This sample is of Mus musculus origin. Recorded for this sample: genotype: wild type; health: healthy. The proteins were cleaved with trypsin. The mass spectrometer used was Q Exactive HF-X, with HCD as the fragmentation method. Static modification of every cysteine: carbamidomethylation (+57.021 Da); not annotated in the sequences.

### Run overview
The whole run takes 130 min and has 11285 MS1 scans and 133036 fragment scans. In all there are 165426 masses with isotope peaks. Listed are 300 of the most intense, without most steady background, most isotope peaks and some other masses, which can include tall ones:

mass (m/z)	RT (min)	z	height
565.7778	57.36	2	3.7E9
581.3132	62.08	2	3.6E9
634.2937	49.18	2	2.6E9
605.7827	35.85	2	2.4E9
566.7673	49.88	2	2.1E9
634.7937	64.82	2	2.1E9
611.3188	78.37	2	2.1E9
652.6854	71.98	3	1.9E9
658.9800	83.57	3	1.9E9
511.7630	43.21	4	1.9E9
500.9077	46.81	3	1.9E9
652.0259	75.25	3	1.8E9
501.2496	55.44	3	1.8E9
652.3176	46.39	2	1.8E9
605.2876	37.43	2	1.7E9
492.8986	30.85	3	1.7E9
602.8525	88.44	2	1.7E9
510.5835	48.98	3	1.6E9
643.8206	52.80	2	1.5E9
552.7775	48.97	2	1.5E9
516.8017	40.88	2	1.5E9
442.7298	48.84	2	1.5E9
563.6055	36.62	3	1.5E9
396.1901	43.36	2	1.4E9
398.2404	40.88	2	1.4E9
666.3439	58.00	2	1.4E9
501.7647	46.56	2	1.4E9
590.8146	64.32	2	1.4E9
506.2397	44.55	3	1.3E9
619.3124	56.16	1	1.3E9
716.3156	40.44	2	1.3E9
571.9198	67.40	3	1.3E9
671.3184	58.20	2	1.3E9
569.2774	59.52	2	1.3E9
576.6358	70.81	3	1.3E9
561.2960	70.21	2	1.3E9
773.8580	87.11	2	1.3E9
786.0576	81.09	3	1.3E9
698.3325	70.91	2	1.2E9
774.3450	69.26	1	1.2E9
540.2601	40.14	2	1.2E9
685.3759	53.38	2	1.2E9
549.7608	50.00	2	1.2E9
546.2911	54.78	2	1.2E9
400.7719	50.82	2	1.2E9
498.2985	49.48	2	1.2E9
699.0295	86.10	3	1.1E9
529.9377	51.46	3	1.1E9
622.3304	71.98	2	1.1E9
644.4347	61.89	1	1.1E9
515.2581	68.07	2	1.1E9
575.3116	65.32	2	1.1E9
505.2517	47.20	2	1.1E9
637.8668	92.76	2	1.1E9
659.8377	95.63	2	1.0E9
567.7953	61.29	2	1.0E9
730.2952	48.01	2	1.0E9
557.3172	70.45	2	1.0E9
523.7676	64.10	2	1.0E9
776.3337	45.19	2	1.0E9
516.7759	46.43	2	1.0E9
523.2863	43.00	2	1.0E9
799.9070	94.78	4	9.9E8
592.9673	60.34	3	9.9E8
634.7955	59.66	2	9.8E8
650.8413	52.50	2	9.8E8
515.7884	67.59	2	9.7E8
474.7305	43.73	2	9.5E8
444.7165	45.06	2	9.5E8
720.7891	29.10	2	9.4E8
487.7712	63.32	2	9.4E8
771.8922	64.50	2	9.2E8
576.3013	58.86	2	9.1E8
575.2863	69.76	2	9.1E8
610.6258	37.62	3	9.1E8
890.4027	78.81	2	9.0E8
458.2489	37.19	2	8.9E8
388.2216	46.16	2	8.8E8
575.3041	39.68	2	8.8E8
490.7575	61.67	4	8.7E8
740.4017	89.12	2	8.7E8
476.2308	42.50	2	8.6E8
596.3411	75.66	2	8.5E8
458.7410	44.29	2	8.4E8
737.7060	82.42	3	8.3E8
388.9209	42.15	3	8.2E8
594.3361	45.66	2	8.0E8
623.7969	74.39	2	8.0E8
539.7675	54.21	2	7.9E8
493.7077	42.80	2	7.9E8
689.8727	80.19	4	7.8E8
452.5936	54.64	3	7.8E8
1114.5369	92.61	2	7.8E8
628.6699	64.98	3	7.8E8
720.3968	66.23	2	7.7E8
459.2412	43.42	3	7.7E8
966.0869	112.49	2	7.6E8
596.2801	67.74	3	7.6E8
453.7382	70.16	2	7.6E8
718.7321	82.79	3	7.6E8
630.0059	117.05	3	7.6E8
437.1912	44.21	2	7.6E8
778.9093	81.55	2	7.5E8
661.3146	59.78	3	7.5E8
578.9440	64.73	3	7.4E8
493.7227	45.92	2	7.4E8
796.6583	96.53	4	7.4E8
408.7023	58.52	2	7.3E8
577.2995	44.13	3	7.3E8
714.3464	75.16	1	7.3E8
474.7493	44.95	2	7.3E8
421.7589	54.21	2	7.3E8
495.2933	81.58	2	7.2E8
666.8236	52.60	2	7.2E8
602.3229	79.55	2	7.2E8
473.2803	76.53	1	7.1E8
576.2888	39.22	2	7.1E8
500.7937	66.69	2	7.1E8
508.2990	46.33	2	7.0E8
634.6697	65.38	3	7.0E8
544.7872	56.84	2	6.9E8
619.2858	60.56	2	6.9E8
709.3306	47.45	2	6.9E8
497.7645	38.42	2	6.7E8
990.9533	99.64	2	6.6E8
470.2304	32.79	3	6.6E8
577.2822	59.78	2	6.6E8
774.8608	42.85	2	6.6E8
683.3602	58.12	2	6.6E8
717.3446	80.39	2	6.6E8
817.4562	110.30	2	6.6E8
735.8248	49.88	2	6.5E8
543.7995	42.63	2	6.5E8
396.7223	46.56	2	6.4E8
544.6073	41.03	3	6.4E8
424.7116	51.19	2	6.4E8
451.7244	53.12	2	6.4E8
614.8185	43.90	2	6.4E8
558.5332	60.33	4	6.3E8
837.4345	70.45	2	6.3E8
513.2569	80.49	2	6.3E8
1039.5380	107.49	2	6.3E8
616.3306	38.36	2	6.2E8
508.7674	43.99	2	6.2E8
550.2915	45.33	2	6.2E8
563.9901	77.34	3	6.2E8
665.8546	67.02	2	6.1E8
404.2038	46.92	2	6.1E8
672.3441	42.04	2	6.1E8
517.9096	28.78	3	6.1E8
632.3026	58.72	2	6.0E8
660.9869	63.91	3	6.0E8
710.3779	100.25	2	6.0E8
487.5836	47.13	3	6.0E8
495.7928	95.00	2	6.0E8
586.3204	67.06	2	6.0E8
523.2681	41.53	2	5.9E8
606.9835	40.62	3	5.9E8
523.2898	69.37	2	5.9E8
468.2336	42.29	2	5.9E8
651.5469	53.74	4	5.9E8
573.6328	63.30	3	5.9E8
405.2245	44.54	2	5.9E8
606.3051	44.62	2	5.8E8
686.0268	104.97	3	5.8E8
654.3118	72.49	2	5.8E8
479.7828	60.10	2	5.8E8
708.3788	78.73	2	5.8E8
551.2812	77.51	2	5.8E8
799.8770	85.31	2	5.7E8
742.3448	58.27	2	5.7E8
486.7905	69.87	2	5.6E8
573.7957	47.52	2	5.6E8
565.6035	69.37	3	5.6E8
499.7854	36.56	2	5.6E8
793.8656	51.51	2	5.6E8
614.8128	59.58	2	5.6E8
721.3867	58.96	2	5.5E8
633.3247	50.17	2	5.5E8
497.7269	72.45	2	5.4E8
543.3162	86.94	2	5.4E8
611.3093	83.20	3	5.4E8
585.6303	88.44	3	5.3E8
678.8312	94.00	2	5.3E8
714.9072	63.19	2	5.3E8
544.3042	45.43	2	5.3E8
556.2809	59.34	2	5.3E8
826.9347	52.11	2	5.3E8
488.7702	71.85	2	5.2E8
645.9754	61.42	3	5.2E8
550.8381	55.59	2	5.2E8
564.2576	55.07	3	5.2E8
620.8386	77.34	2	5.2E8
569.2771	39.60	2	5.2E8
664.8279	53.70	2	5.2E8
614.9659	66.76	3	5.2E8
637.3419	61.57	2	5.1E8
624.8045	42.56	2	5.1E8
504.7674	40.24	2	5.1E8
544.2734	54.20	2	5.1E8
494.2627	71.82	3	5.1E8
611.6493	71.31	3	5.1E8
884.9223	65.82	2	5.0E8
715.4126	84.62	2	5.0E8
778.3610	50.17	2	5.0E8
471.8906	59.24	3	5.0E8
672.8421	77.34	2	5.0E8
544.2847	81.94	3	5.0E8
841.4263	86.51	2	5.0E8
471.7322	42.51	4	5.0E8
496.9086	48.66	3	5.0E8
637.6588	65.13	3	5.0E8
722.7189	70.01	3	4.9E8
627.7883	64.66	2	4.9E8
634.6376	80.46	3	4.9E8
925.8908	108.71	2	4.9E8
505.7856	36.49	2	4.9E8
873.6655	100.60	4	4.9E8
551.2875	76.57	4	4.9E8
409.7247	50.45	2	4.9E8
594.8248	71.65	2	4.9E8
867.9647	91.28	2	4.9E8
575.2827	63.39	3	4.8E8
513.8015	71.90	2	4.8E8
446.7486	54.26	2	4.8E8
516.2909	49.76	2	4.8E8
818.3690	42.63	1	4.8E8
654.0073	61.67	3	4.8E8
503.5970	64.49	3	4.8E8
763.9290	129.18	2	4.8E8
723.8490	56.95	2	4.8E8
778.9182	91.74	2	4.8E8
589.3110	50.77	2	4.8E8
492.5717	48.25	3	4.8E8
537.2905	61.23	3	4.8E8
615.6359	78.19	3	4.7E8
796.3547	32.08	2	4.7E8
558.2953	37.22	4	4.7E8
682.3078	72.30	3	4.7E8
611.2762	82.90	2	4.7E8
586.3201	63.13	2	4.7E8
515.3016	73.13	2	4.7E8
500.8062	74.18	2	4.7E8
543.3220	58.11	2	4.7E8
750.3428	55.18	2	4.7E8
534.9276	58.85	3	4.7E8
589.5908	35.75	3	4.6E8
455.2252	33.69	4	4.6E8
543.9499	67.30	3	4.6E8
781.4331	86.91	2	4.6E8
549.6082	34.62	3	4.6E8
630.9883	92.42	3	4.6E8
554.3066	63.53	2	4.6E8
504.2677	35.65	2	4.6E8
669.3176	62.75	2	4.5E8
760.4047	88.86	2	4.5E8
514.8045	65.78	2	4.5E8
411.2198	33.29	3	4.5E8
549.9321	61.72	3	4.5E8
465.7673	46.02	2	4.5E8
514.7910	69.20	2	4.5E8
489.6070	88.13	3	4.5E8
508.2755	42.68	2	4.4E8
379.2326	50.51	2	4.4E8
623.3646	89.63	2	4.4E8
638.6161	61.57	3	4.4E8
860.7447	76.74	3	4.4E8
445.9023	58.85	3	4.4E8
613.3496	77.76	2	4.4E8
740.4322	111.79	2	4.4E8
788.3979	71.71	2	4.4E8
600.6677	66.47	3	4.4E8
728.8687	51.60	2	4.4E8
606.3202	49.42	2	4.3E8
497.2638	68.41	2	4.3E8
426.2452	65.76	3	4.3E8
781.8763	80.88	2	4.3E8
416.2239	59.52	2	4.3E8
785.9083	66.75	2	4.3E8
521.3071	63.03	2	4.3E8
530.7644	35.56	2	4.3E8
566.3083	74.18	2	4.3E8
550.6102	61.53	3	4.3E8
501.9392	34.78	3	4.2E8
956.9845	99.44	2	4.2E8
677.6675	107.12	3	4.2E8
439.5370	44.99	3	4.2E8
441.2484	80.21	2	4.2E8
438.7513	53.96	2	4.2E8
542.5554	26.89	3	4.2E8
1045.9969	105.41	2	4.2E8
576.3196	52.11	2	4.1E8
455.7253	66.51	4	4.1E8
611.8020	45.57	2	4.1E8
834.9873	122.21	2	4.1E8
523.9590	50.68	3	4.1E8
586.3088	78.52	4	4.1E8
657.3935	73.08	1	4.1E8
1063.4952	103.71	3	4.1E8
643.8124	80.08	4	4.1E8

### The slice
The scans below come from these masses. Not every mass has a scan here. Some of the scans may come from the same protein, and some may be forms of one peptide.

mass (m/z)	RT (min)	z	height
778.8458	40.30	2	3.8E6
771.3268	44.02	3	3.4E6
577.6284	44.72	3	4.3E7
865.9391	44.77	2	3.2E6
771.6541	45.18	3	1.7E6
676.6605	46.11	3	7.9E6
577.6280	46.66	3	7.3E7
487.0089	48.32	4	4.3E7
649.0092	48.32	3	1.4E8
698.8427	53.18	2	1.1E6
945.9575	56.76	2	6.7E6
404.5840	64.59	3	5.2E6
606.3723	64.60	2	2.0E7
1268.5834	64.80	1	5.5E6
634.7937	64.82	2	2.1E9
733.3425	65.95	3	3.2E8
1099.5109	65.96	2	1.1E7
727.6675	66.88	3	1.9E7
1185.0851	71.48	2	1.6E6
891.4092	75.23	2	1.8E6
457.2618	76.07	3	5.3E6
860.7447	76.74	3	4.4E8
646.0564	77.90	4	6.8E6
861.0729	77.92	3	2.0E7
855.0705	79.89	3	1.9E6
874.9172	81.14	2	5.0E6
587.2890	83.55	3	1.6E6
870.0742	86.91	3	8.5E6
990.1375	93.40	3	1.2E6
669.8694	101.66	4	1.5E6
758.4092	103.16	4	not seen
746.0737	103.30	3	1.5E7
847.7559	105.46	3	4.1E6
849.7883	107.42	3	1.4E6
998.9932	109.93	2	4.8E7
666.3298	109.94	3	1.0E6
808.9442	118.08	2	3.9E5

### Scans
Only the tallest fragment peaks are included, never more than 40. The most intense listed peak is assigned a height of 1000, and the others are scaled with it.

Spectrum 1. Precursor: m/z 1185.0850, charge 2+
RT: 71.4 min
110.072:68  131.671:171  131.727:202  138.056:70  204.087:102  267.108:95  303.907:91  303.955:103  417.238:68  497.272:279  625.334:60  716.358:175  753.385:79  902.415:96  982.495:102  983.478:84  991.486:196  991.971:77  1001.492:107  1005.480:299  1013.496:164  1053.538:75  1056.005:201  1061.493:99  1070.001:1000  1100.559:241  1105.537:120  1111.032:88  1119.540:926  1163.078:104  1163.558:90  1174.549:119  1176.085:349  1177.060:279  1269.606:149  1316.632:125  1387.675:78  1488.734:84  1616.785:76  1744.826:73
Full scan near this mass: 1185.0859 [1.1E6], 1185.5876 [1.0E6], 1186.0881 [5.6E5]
Interpretation: TIETRDGEVVSEATQQQHEVL - very strong
Source protein: Desmin (Des, P31001)
Peaks accounted for: 1070.001 b19++ | 1119.540 b20++ | 1176.085 p-H2O++ | 1005.480 b18++ | 497.272 y4 | 1100.559 b10 | 716.358 b6 | 1013.496 y18++ | 1269.606 y11 | 1316.632 b12 | 1001.492 b9 | 982.495 y8 | 1061.493 b19-NH3++ | 902.415 b8 | 267.108 HE internal | 1111.032 b20-NH3++ | 1488.734 b14 | 983.478 b9-H2O | 753.385 y6 | 1387.675 b13 | 1616.785 b15 | 1053.538 y9 | 1744.826 b16 | 110.072 immonium H | 625.334 y5

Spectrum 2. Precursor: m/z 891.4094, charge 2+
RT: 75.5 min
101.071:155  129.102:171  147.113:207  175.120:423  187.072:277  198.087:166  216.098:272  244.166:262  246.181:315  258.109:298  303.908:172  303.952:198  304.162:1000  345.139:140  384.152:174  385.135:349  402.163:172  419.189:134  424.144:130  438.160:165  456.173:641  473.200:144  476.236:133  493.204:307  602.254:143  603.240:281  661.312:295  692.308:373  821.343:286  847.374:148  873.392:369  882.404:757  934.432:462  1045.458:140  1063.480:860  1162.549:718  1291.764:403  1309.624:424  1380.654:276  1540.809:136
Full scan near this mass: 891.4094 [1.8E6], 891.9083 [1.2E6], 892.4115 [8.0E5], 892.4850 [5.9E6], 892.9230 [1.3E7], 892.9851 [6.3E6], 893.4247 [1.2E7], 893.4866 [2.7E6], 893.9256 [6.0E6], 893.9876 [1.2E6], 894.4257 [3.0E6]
Interpretation: QSGEAFVELESEDDVK - very strong
Source protein: Heterogeneous nuclear ribonucleoprotein F (Hnrnpf, Q9Z2X1)
Peaks accounted for: 1063.480 y9 | 882.404 p-H2O++ | 1162.549 y10 | 456.173 b5-NH3 | 934.432 y8 | 1309.624 y11 | 692.308 y6 | 385.135 b4-NH3 | 246.181 y2 | 258.109 GEA internal | 603.240 b6-NH3 | 187.072 GE internal | 1380.654 y12 | 216.098 b2 | 147.113 y1 | 384.152 b4-H2O | 402.163 b4 | 129.102 y1-H2O | 198.087 b2-H2O | 101.071 a1 | 473.200 b5 | 602.254 b6-H2O | 345.139 SGEA internal | 476.236 y4

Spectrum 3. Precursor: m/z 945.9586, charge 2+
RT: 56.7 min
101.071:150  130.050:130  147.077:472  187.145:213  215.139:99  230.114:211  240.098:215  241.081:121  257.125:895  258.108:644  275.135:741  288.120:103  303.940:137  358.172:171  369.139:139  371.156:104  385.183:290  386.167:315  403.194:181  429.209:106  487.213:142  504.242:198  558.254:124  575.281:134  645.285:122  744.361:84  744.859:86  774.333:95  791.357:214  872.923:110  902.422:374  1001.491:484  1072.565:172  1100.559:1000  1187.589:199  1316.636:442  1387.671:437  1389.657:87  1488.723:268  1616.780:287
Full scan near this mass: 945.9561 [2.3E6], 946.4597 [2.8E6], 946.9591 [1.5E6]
Relative to scan 1, the neutral mass is about 478.25 Da lighter. Shared peaks include that scan's b8, b9, b10, b12, b13, b14 and b15. Shifted by that mass: that scan's y5 to 147.077 (y1 here), y6 to 275.135 (y2 here), y8 to 504.242 (y4 here), y9 to 575.281 (y5 here), y11 to 791.357 (y7 here).
Interpretation: TIETRDGEVVSEATQQQ - very strong
Source protein: Desmin (Des, P31001)
Peaks accounted for: 1100.559 b10 | 257.125 y2-H2O | 275.135 y2 | 258.108 y2-NH3 | 1001.491 b9 | 147.077 y1 | 1316.636 b12 | 1387.671 b13 | 902.422 b8 | 386.167 y3-NH3 | 385.183 y3-H2O | 1616.780 b15 | 1488.723 b14 | 791.357 y7 | 187.145 a2 | 230.114 TQ internal | 1187.589 b11 | 504.242 y4 | 403.194 y3 | 1072.565 a10 | 358.172 TQQ internal | 101.071 immonium Q | 487.213 y4-NH3 | 575.281 y5 | 130.050 y1-NH3 | 558.254 y5-NH3 | 872.923 b16++ | 429.209 ATQQ internal | 288.120 SEA internal | 215.139 b2 | 774.333 y7-NH3 | 744.859 b14++

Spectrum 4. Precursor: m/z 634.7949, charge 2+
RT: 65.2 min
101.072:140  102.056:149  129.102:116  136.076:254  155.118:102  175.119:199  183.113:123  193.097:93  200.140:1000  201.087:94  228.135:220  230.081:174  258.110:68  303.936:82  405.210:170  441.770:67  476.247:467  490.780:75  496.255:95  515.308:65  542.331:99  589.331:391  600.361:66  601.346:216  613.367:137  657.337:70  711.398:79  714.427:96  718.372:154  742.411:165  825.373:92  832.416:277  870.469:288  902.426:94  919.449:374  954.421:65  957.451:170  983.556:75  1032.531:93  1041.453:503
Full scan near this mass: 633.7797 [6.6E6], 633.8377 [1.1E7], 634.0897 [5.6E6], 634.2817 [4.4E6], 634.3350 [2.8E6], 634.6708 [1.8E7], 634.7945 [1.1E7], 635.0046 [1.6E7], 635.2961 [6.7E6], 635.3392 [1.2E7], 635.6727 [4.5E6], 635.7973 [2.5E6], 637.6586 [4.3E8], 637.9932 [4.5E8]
Interpretation: NISEAEEWYK - strong
Source protein: Desmin (Des, P31001)
Peaks accounted for: 200.140 a2 | 1041.453 y8 | 136.076 immonium Y | 228.135 b2 | 102.056 immonium E | 129.102 y1-H2O | 496.255 y3 | 825.373 y6 | 954.421 y7

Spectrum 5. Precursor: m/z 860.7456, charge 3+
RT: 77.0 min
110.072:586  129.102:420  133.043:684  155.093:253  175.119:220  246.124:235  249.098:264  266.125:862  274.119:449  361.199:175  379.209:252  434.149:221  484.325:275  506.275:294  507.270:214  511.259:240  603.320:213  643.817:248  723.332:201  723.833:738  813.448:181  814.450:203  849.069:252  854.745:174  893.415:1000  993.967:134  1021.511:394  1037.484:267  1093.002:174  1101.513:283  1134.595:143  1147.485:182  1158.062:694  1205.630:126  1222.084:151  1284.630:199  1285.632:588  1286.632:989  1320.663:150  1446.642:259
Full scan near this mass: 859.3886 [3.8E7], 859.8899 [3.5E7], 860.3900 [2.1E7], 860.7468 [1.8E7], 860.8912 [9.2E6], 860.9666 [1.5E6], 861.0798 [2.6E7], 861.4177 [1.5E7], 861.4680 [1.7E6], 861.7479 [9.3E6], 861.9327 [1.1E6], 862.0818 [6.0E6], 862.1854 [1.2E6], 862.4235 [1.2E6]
Interpretation: HQIQSYTCEIDALKGTNDSLMR - very strong
Source protein: Desmin (Des, P31001)
Peaks accounted for: 893.415 y8 | 266.125 b2 | 1158.062 y20++ | 133.043 immonium C(cam) | 110.072 immonium H | 1021.511 y9 | 506.275 y4 | 1101.513 y19++ | 1037.484 y18++ | 249.098 b2-NH3 | 1446.642 b12 | 379.209 b3 | 511.259 y9++ | 175.119 y1 | 507.270 b4 | 603.320 y11++ | 1147.485 b9 | 361.199 b3-H2O | 854.745 p-H2O+++ | 1093.002 y19-NH3++ | 1222.084 y21++ | 1320.663 y12 | 1134.595 y10 | 993.967 y17++ | 1205.630 y11
Apparently also in the isolation window: SWCPDCVEAEPVIR (2+, m/z 859.39): 274.119 b2 | 434.149 b3 | 484.325 y4 | 813.448 y7 | 1284.630 y11

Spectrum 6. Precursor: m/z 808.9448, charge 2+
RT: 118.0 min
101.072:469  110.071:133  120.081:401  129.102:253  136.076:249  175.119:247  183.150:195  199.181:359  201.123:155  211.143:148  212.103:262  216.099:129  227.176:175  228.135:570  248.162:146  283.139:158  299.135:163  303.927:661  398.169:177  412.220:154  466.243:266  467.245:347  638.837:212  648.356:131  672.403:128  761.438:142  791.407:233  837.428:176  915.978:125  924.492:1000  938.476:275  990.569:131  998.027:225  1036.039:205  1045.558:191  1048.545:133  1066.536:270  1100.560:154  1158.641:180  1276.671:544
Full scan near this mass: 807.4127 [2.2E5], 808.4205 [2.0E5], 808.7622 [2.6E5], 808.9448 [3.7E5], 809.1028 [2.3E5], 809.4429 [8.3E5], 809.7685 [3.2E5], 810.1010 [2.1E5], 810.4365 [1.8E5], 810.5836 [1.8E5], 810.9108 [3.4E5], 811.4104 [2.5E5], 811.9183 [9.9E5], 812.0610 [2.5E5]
Interpretation: INLPIQTFSALN[-17.0265]FR - very weak
Source protein: Desmin (Des, P31001), if the peptide is right
Peaks accounted for: 228.135 b2 | 1276.671 y11 | 101.072 immonium Q | 120.081 immonium F | 938.476 y8 | 1066.536 y9 | 175.119 y1 | 638.837 y11++ | 837.428 y7

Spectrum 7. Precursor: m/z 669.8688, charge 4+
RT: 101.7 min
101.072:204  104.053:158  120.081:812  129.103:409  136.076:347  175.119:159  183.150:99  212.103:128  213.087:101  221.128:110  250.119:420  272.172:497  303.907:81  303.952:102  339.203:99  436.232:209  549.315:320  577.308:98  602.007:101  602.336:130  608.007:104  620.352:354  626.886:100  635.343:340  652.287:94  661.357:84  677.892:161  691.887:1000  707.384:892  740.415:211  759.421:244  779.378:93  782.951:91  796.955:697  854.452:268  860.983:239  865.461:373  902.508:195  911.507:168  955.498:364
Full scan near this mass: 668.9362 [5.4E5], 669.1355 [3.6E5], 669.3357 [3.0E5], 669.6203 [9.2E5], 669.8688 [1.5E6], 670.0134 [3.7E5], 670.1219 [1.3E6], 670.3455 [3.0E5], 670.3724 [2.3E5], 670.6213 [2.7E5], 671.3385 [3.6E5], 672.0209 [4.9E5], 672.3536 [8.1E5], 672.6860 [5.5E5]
Interpretation: KLLEGEESRINLPIQTFSALNFR at M+1 - very strong
Source protein: Desmin (Des, P31001)
Peaks accounted for: 691.887 b12++ | 707.384 y6 | 120.081 immonium F | 796.955 b14++ | 955.498 y8 | 620.352 y5 | 635.343 b11++ | 549.315 y4 | 854.452 y7 | 860.983 b15++ | 740.415 b13++ | 436.232 y3 | 101.072 immonium Q | 902.508 b16-H2O++ | 911.507 b16++ | 175.119 y1 | 608.007 b16+++ | 339.203 PIQ internal

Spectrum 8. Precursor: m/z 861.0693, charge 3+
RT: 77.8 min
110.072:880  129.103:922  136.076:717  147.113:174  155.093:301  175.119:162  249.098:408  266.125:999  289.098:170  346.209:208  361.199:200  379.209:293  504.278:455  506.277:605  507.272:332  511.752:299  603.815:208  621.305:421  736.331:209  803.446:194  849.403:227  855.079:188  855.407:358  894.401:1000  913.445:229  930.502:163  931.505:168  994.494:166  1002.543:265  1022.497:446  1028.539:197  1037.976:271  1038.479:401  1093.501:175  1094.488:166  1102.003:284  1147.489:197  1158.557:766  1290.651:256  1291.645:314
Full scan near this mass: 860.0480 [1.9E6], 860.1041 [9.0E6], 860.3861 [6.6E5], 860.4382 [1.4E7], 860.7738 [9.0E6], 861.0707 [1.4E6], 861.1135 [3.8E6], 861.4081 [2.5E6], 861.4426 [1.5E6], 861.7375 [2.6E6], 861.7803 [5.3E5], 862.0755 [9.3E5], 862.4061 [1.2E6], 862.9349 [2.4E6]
Compared with scan 5, this peptide measures about 0.97 Da heavier. Shared peaks include that scan's b2, b3, b4, b9, y1 and y4. Shifted by that mass, divided by the ion's charge: scan 5's y8 to 894.401, y9 to 1022.497, y9++ to 511.752, y11++ to 603.815, y18++ to 1037.976.
Interpretation: HQIQSYTCEIDALKGTN[+0.9840]DSLMR - very strong
Source protein: Desmin (Des, P31001)
Peaks accounted for: 894.401 y8 | 266.125 b2 | 110.072 immonium H | 1158.557 y20++ | 136.076 immonium Y | 506.277 y4 | 1022.497 y9 | 621.305 y5 | 249.098 b2-NH3 | 1038.479 b18++ | 855.407 p-NH3+++ | 507.272 b4 | 511.752 y9++ | 379.209 b3 | 1102.003 y19++ | 1037.976 y18++ | 736.331 y6 | 603.815 y11++ | 361.199 b3-H2O | 1147.489 b9 | 855.079 p-H2O+++ | 1093.501 y19-NH3++ | 175.119 y1

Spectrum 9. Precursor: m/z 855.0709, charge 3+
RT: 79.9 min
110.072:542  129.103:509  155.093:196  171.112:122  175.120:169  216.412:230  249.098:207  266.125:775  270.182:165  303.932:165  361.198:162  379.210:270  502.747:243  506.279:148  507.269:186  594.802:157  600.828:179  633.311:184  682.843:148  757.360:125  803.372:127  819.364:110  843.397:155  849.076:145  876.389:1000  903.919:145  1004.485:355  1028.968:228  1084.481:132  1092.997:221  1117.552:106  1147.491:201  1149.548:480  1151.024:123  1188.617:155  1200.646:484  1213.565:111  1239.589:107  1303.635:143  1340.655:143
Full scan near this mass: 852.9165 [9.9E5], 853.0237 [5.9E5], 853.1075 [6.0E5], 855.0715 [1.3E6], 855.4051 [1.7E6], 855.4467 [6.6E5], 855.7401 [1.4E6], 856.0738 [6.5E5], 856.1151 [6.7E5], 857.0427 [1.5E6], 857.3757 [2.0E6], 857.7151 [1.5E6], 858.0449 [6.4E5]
Relative to scan 5, the neutral mass is about 17.02 Da lighter. Shared peaks include that scan's b2, b3, b4, b9, y1 and y4. Moved by the same mass, divided by the ion's charge: scan 5's y8 to 876.389, y9 to 1004.485, y9++ to 502.747, y10 to 1117.552, y11 to 1188.617.
Interpretation: HQIQSYTCEIDALKGTN[-17.0265]DSLMR - moderate
Source protein: Desmin (Des, P31001), if the peptide is right
Peaks accounted for: 876.389 y8 | 266.125 b2 | 110.072 immonium H | 1149.548 y20++ | 1004.485 y9 | 379.210 b3 | 502.747 y9++ | 1028.968 y18++ | 1092.997 y19++ | 249.098 b2-NH3 | 1147.491 b9 | 507.269 b4 | 175.120 y1 | 361.198 b3-H2O | 594.802 y11++ | 1188.617 y11 | 506.279 y4 | 903.919 y16++ | 849.076 p-H2O+++ | 1303.635 y12 | 1084.481 y19-NH3++ | 757.360 b6 | 1213.565 y21++ | 819.364 y7 | 1117.552 y10

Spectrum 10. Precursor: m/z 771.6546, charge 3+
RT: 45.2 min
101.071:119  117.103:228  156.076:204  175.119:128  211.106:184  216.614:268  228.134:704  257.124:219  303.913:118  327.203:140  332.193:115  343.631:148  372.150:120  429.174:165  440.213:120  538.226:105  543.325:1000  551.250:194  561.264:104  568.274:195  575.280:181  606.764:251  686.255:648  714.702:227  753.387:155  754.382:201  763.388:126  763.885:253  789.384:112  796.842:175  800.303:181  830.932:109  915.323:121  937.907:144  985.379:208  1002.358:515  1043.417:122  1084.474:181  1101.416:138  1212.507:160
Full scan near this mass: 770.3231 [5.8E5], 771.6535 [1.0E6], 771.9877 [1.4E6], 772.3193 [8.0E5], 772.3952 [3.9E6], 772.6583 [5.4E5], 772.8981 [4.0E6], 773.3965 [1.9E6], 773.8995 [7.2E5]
Interpretation: VQVTGHNMGCQVSDNPCGN[+0.9840]TH - very strong
Source protein: Beta-sarcoglycan (Sgcb, P82349)
Peaks accounted for: 228.134 b2 | 686.255 y6 | 1002.358 y9 | 606.764 b11++ | 257.124 y2 | 985.379 y18-NH3++ | 156.076 y1 | 211.106 b2-NH3 | 1084.474 b10 | 800.303 y7 | 429.174 y4 | 1212.507 b11 | 343.631 y6++ | 327.203 b3 | 1101.416 y10 | 1043.417 y19++ | 915.323 y8 | 372.150 y3 | 101.071 immonium Q

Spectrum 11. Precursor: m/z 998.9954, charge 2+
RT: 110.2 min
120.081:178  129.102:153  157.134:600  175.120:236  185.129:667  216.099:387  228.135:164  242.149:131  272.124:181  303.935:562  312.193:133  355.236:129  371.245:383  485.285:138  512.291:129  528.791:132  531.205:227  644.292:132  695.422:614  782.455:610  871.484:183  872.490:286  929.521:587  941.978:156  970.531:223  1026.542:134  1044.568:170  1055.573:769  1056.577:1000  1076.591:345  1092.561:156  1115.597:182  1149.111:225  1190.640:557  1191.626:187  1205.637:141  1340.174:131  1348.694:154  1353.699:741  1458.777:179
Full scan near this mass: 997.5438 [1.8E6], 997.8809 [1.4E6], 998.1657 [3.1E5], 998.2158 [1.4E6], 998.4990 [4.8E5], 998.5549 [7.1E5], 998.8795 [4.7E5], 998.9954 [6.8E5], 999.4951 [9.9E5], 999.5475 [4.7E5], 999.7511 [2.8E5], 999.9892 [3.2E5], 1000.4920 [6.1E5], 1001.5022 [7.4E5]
Interpretation: ATENDIYNFFSPLNPVR - very strong
Source protein: Heterogeneous nuclear ribonucleoprotein F (Hnrnpf, Q9Z2X1) (or a close relative)
Peaks accounted for: 1353.699 y11 | 695.422 y6 | 782.455 y7 | 929.521 y8 | 1190.640 y10 | 371.245 y3 | 1076.591 y9 | 175.120 y1 | 531.205 b5 | 120.081 immonium F | 485.285 y4 | 644.292 b6
Apparently also in the isolation window: AAELIANSLATAGDGLIELR (2+, m/z 999.54): 272.124 b3 | 872.490 y8 | 1044.568 y10 | 1055.573 b11

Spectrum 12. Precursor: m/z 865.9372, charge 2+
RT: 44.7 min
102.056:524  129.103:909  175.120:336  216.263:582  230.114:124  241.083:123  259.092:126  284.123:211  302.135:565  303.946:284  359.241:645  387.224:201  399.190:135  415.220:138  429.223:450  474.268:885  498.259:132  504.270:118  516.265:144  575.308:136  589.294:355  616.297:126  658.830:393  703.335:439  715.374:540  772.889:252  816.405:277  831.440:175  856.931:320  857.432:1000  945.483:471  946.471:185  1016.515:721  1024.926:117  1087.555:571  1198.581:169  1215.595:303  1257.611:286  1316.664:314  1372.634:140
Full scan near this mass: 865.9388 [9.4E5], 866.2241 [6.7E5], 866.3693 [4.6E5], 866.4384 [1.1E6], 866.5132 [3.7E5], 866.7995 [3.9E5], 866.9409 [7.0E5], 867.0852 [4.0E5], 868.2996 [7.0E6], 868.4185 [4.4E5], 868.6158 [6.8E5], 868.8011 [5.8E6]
Interpretation: VSDLTQAANKNN[+0.9840]DALR - very strong
Source protein: Desmin (Des, P31001)
Peaks accounted for: 857.432 p-NH3++ | 474.268 y4 | 1016.515 y9 | 359.241 y3 | 1087.555 y10 | 302.135 b3 | 715.374 b7 | 945.483 y8 | 703.335 y6 | 658.830 y12++ | 589.294 y5 | 175.120 y1 | 856.931 p-H2O++ | 1316.664 y12 | 1215.595 y11 | 1257.611 b12 | 816.405 y15++ | 772.889 y14++ | 284.123 b3-H2O | 387.224 a4 | 831.440 y7 | 1198.581 y11-NH3 | 516.265 b5 | 1372.634 b13 | 415.220 b4 | 498.259 b5-H2O | 230.114 TQ internal

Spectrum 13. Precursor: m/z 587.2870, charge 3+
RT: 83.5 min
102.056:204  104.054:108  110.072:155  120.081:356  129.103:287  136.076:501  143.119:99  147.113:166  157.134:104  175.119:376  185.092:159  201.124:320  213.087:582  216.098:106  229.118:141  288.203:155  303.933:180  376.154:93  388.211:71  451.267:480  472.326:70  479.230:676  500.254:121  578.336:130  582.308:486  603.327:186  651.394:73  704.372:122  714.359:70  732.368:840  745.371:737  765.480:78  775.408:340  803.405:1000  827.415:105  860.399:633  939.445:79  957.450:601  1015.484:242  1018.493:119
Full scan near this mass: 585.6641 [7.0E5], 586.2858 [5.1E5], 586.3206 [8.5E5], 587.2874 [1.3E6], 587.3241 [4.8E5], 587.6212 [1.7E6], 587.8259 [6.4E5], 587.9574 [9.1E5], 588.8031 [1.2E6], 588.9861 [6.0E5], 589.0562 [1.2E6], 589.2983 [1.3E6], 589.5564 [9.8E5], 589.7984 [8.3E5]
Interpretation: GLRFEEAPDYMYLR - very strong
Source protein: Casein kinase I isoform alpha (Csnk1a1, Q8BK63)
Peaks accounted for: 803.405 b7 | 732.368 b6 | 745.371 y5 | 479.230 y7++ | 860.399 y6 | 957.450 y7 | 213.087 PD internal | 136.076 immonium Y | 582.308 y4 | 451.267 y3 | 175.119 y1 | 120.081 immonium F | 775.408 a7 | 1015.484 b9 | 102.056 immonium E | 603.327 b5 | 185.092 PD-CO internal | 288.203 y2 | 704.372 a6 | 104.054 immonium M | 143.119 a2 | 376.154 PDY internal | 939.445 y7-H2O | 714.359 b6-H2O

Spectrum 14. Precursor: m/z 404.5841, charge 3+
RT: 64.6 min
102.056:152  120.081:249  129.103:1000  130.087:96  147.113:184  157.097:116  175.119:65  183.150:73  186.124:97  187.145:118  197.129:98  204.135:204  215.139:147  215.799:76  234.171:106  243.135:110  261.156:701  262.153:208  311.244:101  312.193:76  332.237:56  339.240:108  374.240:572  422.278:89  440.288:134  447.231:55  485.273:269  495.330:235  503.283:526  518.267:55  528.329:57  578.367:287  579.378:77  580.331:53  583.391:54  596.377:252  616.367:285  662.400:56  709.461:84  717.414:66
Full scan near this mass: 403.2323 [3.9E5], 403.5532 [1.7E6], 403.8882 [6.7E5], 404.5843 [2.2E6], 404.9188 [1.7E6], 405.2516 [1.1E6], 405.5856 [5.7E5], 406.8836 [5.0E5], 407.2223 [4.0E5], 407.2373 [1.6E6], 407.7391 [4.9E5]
Interpretation: GVKPITLELGGK - very strong
Source protein: 4-trimethylaminobutyraldehyde dehydrogenase (Aldh9a1, Q9JLJ2)
Peaks accounted for: 129.103 a2 | 261.156 y3 | 374.240 y4 | 503.283 y5 | 578.367 b6-H2O | 616.367 y6 | 485.273 y5-H2O | 596.377 b6 | 495.330 b5 | 204.135 y2 | 147.113 y1 | 102.056 immonium E | 215.139 IT internal | 440.288 KPIT internal | 187.145 IT-CO internal | 157.097 b2 | 243.135 LE internal | 339.240 KPI internal | 197.129 IT-H2O internal | 186.124 y2-H2O | 130.087 y1-NH3 | 709.461 b7 | 312.193 PIT internal | 717.414 y7 | 528.329 y10++

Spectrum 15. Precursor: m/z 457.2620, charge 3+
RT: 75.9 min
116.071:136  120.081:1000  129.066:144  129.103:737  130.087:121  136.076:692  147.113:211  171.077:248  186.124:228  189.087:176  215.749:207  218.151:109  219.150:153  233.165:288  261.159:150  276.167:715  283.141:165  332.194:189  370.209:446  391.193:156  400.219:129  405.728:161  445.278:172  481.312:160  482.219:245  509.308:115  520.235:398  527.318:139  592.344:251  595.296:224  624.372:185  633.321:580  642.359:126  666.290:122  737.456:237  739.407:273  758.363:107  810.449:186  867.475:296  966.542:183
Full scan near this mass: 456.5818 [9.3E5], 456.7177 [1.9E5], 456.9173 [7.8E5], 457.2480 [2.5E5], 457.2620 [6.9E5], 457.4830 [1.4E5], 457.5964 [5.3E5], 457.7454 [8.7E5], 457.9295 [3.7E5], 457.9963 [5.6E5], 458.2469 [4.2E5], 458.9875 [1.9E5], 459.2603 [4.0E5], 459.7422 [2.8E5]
Interpretation: IKLGDPLLEDTR - very strong
Source protein: 4-trimethylaminobutyraldehyde dehydrogenase (Aldh9a1, Q9JLJ2)
Peaks accounted for: 276.167 y2 | 633.321 y5 | 520.235 y4 | 737.456 b7 | 624.372 b6 | 391.193 y3 | 527.318 b5 | 509.308 b5-H2O
Apparently also in the isolation window: TDGKVFQFLNAK (3+, m/z 456.58): 147.113 y1 | 218.151 y2 | 332.194 y3 | 445.278 y4 | 592.344 y5 | 867.475 y7 | 966.542 y8

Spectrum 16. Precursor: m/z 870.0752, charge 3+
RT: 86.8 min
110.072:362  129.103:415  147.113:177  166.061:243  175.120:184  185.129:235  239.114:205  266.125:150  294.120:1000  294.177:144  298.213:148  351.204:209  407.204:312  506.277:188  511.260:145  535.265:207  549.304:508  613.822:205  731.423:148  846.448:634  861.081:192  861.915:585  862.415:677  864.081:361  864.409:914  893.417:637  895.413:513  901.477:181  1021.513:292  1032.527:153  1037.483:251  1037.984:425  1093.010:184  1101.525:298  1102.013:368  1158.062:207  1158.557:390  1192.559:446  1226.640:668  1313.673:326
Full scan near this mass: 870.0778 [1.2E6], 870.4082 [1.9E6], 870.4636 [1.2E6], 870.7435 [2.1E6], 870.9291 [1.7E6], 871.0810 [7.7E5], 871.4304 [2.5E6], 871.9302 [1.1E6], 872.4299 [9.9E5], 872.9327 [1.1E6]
Interpretation: [+27.9949]-HQIQSYTCEIDALKGTNDSLMR - weak
Source protein: Desmin (Des, P31001), if the peptide is right
Peaks accounted for: 294.120 b2 | 864.409 p-NH3+++ | 862.415 y15++ isotope | 893.417 y8 | 861.915 y15++ | 1037.984 y18++ isotope | 1158.557 y20++ isotope | 110.072 immonium H | 864.081 p-H2O+++ | 407.204 b3 | 1101.525 y19++ | 1021.513 y9 | 1037.483 y18++ | 166.061 b1 | 185.129 AL internal | 535.265 b4 | 1158.062 y20++ | 506.277 y4 | 1093.010 y19-NH3++ | 175.120 y1 | 266.125 a2 | 511.260 y9++

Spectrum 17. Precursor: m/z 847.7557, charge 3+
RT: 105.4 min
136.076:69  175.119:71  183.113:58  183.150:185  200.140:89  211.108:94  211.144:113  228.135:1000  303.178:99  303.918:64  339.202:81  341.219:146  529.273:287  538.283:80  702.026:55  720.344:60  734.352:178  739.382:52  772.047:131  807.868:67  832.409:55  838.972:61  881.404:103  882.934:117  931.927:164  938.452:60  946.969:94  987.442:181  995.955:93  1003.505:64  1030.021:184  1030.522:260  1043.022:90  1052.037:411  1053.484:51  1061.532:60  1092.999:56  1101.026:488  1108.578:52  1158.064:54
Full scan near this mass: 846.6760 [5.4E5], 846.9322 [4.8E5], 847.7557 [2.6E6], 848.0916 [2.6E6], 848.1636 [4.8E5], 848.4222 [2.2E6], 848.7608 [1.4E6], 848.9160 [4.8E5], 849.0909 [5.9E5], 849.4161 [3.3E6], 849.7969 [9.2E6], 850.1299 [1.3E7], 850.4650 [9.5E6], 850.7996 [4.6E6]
Interpretation: INLPIQTFSALNFRETS[+79.9663]PEQR - moderate; or INLPIQTFS[+79.9663]ALNFRETSPEQR - very weak
These differ only in where the modification sits.
Source protein: Desmin (Des, P31001)
Peaks accounted for (best match): 228.135 b2 | 1101.026 y18++ | 1052.037 y18-H3PO4++ | 529.273 y4 | 183.150 LP-CO internal | 987.442 y16-NH3++ | 734.352 y18+++ | 931.927 y15++ | 341.219 b3 | 772.047 y19+++ | 882.934 y15-H3PO4++ | 211.144 LP internal | 881.404 y14++ | 303.178 y2 | 946.969 y16-H3PO4++ | 211.108 b2-NH3 | 995.955 y16++ | 200.140 a2 | 339.202 PIQ internal | 175.119 y1 | 807.868 y13++ | 1003.505 y17-H3PO4++ | 832.409 y14-H3PO4++ | 1108.578 y19-H3PO4++

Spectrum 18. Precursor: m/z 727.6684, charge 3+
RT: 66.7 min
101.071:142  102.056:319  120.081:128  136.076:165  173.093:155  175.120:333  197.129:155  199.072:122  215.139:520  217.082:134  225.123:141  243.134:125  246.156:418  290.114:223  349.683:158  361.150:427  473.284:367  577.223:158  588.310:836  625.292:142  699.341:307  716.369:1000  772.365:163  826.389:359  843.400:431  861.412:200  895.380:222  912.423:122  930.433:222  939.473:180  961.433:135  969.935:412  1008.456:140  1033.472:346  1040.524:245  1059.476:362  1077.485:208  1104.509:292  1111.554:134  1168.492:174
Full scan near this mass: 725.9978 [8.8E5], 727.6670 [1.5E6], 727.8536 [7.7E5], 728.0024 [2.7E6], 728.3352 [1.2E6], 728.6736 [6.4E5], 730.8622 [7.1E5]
Interpretation: ELEDRFASEAN[-17.0265]GYQDNIAR - moderate
Source protein: Desmin (Des, P31001), if the peptide is right
Peaks accounted for: 716.369 y6 | 588.310 y5 | 215.139 a2 | 843.400 b7-H2O | 246.156 y2 | 969.935 y17++ | 473.284 y4 | 1059.476 b9-H2O | 1033.472 y9 | 175.120 y1 | 102.056 a1 | 699.341 y6-NH3 | 1104.509 y10 | 930.433 b8-H2O | 1077.485 b9 | 861.412 b7 | 136.076 immonium Y | 772.365 b6-H2O | 349.683 y6-H2O++ | 101.071 immonium Q | 625.292 b5-H2O | 225.123 b2-H2O | 217.082 SE internal | 120.081 immonium F | 243.134 b2 | 199.072 SE-H2O internal

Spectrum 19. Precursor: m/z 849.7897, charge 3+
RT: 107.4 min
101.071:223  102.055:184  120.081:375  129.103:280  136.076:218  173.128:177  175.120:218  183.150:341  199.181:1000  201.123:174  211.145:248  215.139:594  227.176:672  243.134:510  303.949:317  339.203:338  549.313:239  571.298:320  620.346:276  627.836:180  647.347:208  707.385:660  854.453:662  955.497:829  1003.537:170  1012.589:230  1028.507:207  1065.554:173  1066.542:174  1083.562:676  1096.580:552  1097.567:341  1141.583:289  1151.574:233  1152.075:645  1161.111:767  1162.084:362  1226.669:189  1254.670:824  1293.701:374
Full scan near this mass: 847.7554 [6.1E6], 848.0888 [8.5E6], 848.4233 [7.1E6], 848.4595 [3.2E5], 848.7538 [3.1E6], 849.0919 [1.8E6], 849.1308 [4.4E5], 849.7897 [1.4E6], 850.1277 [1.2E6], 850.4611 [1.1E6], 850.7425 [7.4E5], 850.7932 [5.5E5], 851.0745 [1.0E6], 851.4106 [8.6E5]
Interpretation: LLEGEESRINLPIQTFSALNFR - very strong
Source protein: Desmin (Des, P31001)
Peaks accounted for: 199.181 a2 | 955.497 y8 | 1254.670 b11 | 1161.111 y20++ | 1083.562 y9 | 227.176 b2 | 854.453 y7 | 707.385 y6 | 1152.075 y20-H2O++ | 215.139 LE-CO internal | 1096.580 y19++ | 243.134 LE internal | 120.081 immonium F | 1293.701 y11 | 183.150 LP-CO internal | 339.203 PIQ internal | 571.298 b10++ | 1141.583 b10 | 620.346 y5 | 211.145 LP internal | 549.313 y4 | 101.071 immonium Q | 175.120 y1 | 647.347 y11++ | 1226.669 a11 | 102.055 immonium E | 627.836 b11++ | 1066.542 y9-NH3 | 1065.554 y9-H2O | 1003.537 y17++

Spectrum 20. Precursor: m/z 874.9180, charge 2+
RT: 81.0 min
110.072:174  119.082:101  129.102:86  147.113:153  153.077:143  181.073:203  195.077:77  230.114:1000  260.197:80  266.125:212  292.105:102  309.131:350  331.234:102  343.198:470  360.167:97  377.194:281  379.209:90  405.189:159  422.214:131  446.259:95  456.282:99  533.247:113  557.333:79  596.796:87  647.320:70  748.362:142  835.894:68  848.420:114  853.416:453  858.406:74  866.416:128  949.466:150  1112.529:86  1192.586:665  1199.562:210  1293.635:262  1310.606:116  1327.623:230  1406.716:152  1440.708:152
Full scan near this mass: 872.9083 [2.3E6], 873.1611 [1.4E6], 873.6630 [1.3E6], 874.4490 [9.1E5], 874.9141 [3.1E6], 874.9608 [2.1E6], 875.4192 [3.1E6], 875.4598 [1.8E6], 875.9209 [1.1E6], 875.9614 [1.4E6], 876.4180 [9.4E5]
Interpretation: [+43.0058]-HQIQSYTCEIDALK - strong
Source protein: Desmin (Des, P31001)
Peaks accounted for: 309.131 b2 | 1327.623 y11 | 1199.562 y10 | 181.073 b1 | 110.072 immonium H | 405.189 b3-NH3 | 147.113 y1 | 1440.708 y12 | 949.466 y8 | 153.077 a1 | 422.214 b3 | 1310.606 y11-NH3 | 848.420 y7 | 533.247 b4-NH3 | 292.105 b2-NH3 | 331.234 y3 | 446.259 y4 | 1112.529 y9 | 129.102 y1-H2O | 260.197 y2

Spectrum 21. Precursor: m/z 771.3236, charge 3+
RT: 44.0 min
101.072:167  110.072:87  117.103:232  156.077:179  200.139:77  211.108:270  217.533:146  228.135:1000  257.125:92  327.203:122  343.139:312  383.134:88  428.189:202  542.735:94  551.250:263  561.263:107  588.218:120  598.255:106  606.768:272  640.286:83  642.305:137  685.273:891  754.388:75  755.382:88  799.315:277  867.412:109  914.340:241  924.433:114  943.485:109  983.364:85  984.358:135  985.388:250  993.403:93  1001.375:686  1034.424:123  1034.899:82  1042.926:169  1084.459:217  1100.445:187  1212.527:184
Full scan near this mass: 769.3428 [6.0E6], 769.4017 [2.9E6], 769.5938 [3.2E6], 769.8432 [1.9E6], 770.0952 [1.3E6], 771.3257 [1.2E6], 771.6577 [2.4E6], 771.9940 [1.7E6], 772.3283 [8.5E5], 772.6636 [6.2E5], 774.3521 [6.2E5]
Relative to scan 10, this peptide measures about 0.99 Da lighter. Recurring here: that scan's b2, b3, b10, b11, b11++, y1 and y2. Shifted by that mass, divided by the ion's charge: scan 10's y4 to 428.189, y6 to 685.273, y6++ to 343.139, y7 to 799.315, y8 to 914.340.
Interpretation: VQVTGHNMGCQVSDNPCGNTH - very strong
Source protein: Beta-sarcoglycan (Sgcb, P82349)
Peaks accounted for: 228.135 b2 | 685.273 y6 | 1001.375 y9 | 343.139 y6++ | 799.315 y7 | 606.768 b11++ | 211.108 b2-NH3 | 914.340 y8 | 1084.459 b10 | 428.189 y4 | 1100.445 y10 | 1212.527 b11 | 156.077 y1 | 1042.926 y19++ | 101.072 immonium Q | 984.358 y9-NH3 | 327.203 b3 | 588.218 y5 | 924.433 b9 | 867.412 b8 | 598.255 b11-NH3++ | 542.735 b10++ | 257.125 y2 | 110.072 immonium H | 983.364 y9-H2O | 200.139 a2

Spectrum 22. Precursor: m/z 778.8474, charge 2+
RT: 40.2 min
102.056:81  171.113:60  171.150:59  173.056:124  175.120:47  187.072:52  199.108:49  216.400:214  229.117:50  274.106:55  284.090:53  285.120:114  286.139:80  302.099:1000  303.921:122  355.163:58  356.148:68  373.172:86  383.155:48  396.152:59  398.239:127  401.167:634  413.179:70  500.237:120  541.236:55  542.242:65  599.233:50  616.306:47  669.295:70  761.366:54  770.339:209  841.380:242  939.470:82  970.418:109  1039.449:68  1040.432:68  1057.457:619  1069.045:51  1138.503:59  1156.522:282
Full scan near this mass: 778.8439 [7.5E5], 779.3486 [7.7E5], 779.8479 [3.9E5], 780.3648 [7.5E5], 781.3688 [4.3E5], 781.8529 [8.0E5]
Interpretation: DGEVVSEATQQQHE - very strong
Source protein: Desmin (Des, P31001)
Peaks accounted for: 302.099 b3 | 401.167 b4 | 1057.457 y9 | 1156.522 y10 | 841.380 y7 | 770.339 y6 | 173.056 b2 | 500.237 b5 | 285.120 y2 | 970.418 y8 | 373.172 a4 | 102.056 immonium E | 286.139 GEV internal | 413.179 y3 | 669.295 y5 | 1039.449 y9-H2O | 1040.432 y9-NH3 | 396.152 y3-NH3 | 541.236 y4 | 274.106 a3 | 284.090 b3-H2O | 187.072 GE internal | 229.117 EV internal | 383.155 b4-H2O

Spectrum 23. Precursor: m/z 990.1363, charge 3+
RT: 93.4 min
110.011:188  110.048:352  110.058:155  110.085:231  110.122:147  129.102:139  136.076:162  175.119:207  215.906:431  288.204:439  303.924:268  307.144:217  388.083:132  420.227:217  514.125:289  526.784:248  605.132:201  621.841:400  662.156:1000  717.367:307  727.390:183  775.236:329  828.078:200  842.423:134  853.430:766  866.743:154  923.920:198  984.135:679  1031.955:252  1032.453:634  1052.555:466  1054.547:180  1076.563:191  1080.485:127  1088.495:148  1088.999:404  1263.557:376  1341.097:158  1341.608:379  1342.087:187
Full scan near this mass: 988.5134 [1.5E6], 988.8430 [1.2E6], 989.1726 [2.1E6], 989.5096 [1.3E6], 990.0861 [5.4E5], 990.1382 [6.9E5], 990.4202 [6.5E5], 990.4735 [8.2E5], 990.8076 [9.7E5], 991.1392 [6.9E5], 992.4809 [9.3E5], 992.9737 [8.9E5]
Interpretation: ELEDRFASEAN[+0.9840]GYQDNIARLEEEIR - weak
Source protein: Desmin (Des, P31001), if the peptide is right
Peaks accounted for: 853.430 y14++ | 984.135 p-H2O+++ | 288.204 y2 | 621.841 y10++ | 1341.608 b23++ isotope | 1263.557 b11 | 175.119 y1 | 136.076 immonium Y | 1341.097 b23++

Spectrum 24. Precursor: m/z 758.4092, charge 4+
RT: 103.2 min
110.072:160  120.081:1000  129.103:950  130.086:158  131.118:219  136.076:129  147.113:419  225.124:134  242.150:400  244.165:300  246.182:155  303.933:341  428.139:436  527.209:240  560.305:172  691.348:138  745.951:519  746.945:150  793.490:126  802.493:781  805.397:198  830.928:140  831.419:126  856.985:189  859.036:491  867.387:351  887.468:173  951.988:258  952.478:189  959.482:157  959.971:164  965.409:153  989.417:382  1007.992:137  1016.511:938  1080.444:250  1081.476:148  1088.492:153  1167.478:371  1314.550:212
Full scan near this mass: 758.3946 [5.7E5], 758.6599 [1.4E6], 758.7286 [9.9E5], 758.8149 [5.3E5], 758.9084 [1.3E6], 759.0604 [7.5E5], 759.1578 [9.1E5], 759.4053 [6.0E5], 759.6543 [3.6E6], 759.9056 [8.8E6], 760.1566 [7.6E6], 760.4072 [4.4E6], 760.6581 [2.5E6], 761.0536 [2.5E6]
Interpretation: GVKPITLELGGKSPLIIFSDCNMENAVK - strong
Source protein: 4-trimethylaminobutyraldehyde dehydrogenase (Aldh9a1, Q9JLJ2)
Peaks accounted for: 120.081 immonium F | 129.103 a2 | 802.493 b16++ | 745.951 b15++ | 859.036 b17++ | 147.113 y1 | 1167.478 y10 | 1080.444 y9 | 1314.550 y11 | 805.397 y7 | 560.305 y5 | 130.086 y1-NH3 | 246.182 y2 | 965.409 y8 | 691.348 y6 | 793.490 b16-H2O++

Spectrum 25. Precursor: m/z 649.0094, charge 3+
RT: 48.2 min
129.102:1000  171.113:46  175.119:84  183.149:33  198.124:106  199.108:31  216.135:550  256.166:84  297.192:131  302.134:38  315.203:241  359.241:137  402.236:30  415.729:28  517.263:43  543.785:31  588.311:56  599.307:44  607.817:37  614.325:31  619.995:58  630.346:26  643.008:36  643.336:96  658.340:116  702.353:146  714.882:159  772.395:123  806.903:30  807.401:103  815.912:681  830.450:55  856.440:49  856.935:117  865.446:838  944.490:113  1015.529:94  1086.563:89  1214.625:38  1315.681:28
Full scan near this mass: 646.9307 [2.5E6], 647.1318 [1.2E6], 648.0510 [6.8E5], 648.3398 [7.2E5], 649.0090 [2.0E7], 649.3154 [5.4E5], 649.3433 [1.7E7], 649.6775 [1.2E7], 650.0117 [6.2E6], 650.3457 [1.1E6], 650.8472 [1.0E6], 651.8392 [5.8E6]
Interpretation: SKVSDLTQAANKNNDALR - very strong
Source protein: Desmin (Des, P31001)
Peaks accounted for: 865.446 y16++ | 815.912 y15++ | 216.135 b2 | 315.203 b3 | 714.882 y13++ | 702.353 y6 | 359.241 y3 | 297.192 b3-H2O | 772.395 y14++ | 856.935 y16-NH3++ | 658.340 y12++ | 944.490 y8 | 198.124 b2-H2O | 807.401 y15-NH3++ | 643.336 p-NH3+++ | 1015.529 y9 | 1086.563 y10 | 175.119 y1 | 619.995 y17+++ | 588.311 y5 | 830.450 y7 | 856.440 y16-H2O++ | 599.307 y11-NH3++ | 517.263 b5 | 1214.625 y11 | 302.134 VSD internal | 607.817 y11++ | 643.008 p-H2O+++ | 199.108 b2-NH3 | 543.785 y10++ | 402.236 b4 | 806.903 y15-H2O++ | 415.729 y7++ | 1315.681 y12 | 630.346 b6

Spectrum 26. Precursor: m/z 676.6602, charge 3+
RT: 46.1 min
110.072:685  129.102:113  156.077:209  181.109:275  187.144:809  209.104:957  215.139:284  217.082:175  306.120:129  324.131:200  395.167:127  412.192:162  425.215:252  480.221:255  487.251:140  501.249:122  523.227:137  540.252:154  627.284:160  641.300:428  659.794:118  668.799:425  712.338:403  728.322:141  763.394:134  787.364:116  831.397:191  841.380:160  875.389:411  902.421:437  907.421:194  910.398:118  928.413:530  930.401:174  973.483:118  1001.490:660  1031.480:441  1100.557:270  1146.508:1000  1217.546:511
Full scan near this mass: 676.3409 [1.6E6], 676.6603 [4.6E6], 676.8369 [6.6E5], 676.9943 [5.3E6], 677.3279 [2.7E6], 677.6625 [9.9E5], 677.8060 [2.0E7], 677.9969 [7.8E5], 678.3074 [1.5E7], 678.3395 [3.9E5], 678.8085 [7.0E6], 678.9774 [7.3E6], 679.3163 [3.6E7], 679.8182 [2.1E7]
Relative to scan 3, the neutral mass is about 137.06 Da heavier. The peaks in common include scan 3's b2, b8, b9 and b10. Shifted by that mass: that scan's y2 to 412.192 (y3 here), y3 to 540.252 (y4 here), y4 to 641.300 (y5 here), y5 to 712.338 (y6 here), y7 to 928.413 (y8 here).
Interpretation: TIETRDGEVVSEATQQQH - very strong
Source protein: Desmin (Des, P31001)
Peaks accounted for: 187.144 a2 | 110.072 immonium H | 1001.490 b9 | 928.413 y8 | 902.421 b8 | 641.300 y5 | 712.338 y6 | 215.139 b2 | 1100.557 b10 | 156.077 y1 | 907.421 y16++ | 217.082 SE internal | 412.192 y3 | 841.380 y7 | 540.252 y4 | 523.227 y4-NH3 | 395.167 y3-NH3 | 501.249 b9++ | 910.398 y8-H2O

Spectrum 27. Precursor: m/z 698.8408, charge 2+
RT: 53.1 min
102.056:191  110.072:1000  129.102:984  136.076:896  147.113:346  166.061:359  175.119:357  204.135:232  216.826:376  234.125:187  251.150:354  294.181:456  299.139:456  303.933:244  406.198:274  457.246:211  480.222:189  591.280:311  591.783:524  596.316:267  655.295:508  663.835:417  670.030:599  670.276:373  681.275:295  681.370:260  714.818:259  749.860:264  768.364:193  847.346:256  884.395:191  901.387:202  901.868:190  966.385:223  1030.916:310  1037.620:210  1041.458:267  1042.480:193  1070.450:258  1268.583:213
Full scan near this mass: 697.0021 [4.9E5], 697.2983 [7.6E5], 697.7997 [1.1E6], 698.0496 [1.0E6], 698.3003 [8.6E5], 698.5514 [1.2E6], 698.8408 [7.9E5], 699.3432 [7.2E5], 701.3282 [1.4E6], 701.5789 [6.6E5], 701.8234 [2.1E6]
Interpretation: KNISEAEEWYK - weak
Source protein: Desmin (Des, P31001), if the peptide is right
Peaks accounted for: 129.102 y1-H2O | 136.076 immonium Y | 147.113 y1 | 1041.458 y8 | 1268.583 y10 | 102.056 immonium E | 884.395 b8-NH3

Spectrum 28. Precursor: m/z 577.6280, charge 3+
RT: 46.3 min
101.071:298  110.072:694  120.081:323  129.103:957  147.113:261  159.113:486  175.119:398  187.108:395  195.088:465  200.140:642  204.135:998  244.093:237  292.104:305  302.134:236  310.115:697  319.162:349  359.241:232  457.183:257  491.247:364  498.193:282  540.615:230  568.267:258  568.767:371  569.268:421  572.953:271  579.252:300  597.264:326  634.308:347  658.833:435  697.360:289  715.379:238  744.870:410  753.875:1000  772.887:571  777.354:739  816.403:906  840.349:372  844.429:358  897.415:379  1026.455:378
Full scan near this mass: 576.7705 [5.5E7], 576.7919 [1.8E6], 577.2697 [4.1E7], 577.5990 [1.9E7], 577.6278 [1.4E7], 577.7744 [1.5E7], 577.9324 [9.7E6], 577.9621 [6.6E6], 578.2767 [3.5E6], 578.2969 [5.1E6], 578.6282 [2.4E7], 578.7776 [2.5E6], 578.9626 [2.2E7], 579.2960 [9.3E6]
Interpretation: VSDLTQAANKN[+0.9840]NDALR - very weak; or VSDLTQAANKNN[+0.9840]DALR - very weak; or VSDLTQAAN[+0.9840]KNNDALR - very weak; or VSDLTQ[+0.9840]AANKNNDALR - very weak
These differ only in where the modification sits.
Source protein: Desmin (Des, P31001)
Peaks accounted for (best match): 816.403 y15++ | 772.887 y14++ | 159.113 a2 | 658.833 y12++ | 175.119 y1 | 187.108 b2 | 101.071 immonium Q | 715.379 y13++ | 302.134 b3 | 359.241 y3

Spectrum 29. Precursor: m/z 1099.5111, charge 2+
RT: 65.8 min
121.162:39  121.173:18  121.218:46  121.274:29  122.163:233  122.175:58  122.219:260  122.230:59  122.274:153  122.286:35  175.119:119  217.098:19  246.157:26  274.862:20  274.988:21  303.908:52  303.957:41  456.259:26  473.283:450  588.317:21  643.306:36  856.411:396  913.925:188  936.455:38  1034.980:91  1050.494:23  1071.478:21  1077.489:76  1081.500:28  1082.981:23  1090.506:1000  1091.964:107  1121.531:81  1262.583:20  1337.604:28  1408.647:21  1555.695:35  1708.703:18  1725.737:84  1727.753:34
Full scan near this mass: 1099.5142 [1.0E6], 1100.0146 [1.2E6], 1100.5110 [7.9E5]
Interpretation: ELEDRFASEANGYQDNIAR - very strong
Source protein: Desmin (Des, P31001)
Peaks accounted for: 1090.506 p-H2O++ | 473.283 y4 | 856.411 y15++ | 913.925 y16++ | 175.119 y1 | 1034.980 y18++ | 1725.737 b15 | 1121.531 y10 | 1077.489 b9 | 936.455 y8 | 643.306 b5 | 1337.604 y12 | 246.157 y2 | 456.259 y4-NH3 | 1050.494 y9 | 1408.647 y13 | 588.317 y5 | 1708.703 b15-NH3

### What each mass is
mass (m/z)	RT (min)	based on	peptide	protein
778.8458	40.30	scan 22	DGEVVSEATQQQHE	Des
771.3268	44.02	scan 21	VQVTGHNMGCQVSDNPCGNTH	Sgcb
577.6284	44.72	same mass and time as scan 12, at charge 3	VSDLTQAANKNN[+0.9840]DALR	Des
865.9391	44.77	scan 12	VSDLTQAANKNN[+0.9840]DALR	Des
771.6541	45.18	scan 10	VQVTGHNMGCQVSDNPCGN[+0.9840]TH	Sgcb
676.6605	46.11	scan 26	TIETRDGEVVSEATQQQH	Des
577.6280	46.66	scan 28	VSDLTQAANKN[+0.9840]NDALR (site uncertain)	Des
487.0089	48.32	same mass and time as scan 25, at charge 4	SKVSDLTQAANKNNDALR	Des
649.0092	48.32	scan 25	SKVSDLTQAANKNNDALR	Des
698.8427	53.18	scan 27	KNISEAEEWYK (uncertain)	Des, if the peptide is right
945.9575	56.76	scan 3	TIETRDGEVVSEATQQQ	Des
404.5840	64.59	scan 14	GVKPITLELGGK	Aldh9a1
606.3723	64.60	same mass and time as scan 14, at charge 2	GVKPITLELGGK	Aldh9a1
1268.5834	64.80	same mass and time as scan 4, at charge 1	NISEAEEWYK	Des
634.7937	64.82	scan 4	NISEAEEWYK	Des
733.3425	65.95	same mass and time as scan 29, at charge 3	ELEDRFASEANGYQDNIAR	Des
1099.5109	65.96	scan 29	ELEDRFASEANGYQDNIAR	Des
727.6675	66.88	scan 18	ELEDRFASEAN[-17.0265]GYQDNIAR (uncertain)	Des, if the peptide is right
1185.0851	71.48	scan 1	TIETRDGEVVSEATQQQHEVL	Des
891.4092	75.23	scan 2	QSGEAFVELESEDDVK	Hnrnpf
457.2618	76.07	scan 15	IKLGDPLLEDTR	Aldh9a1
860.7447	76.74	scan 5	HQIQSYTCEIDALKGTNDSLMR	Des
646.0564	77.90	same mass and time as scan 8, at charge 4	HQIQSYTCEIDALKGTN[+0.9840]DSLMR	Des
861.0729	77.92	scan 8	HQIQSYTCEIDALKGTN[+0.9840]DSLMR	Des
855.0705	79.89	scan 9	HQIQSYTCEIDALKGTN[-17.0265]DSLMR (uncertain)	Des, if the peptide is right
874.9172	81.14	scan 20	[+43.0058]-HQIQSYTCEIDALK	Des
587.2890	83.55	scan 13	GLRFEEAPDYMYLR	Csnk1a1
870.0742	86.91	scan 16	[+27.9949]-HQIQSYTCEIDALKGTNDSLMR (only a guess)	Des, if the peptide is right
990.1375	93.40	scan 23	ELEDRFASEAN[+0.9840]GYQDNIARLEEEIR (uncertain)	Des, if the peptide is right
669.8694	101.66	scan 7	KLLEGEESRINLPIQTFSALNFR at M+1	Des
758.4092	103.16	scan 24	GVKPITLELGGKSPLIIFSDCNMENAVK	Aldh9a1
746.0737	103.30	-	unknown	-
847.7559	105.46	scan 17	INLPIQTFSALNFRETS[+79.9663]PEQR (site uncertain)	Des
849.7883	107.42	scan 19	LLEGEESRINLPIQTFSALNFR	Des
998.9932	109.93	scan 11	ATENDIYNFFSPLNPVR	Hnrnpf (or a close relative)
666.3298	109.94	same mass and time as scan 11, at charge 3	ATENDIYNFFSPLNPVR	Hnrnpf (or a close relative)
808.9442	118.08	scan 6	INLPIQTFSALN[-17.0265]FR (only a guess)	Des, if the peptide is right

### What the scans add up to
- Scans 1, 3, 4, 5, 7, 8, 12, 17, 19, 20, 22, 25, 26, 28 and 29: 13 peptides of Desmin (Des, P31001). These scans cover residues 287-314, 325-346, 350-368, 406-435 and 449-469 of its 469 residues. Scans 6, 9, 16, 18, 23 and 27 may belong here too.
- Scans 2 and 11: 2 peptides of Heterogeneous nuclear ribonucleoprotein F (Hnrnpf, Q9Z2X1). These scans cover residues 53-68 and 300-316 of its 415 residues. 1 of the peptides could also come from a close relative.
- Scans 14, 15 and 24: 3 peptides of 4-trimethylaminobutyraldehyde dehydrogenase (Aldh9a1, Q9JLJ2). These scans cover residues 247-274 and 315-326 of its 494 residues.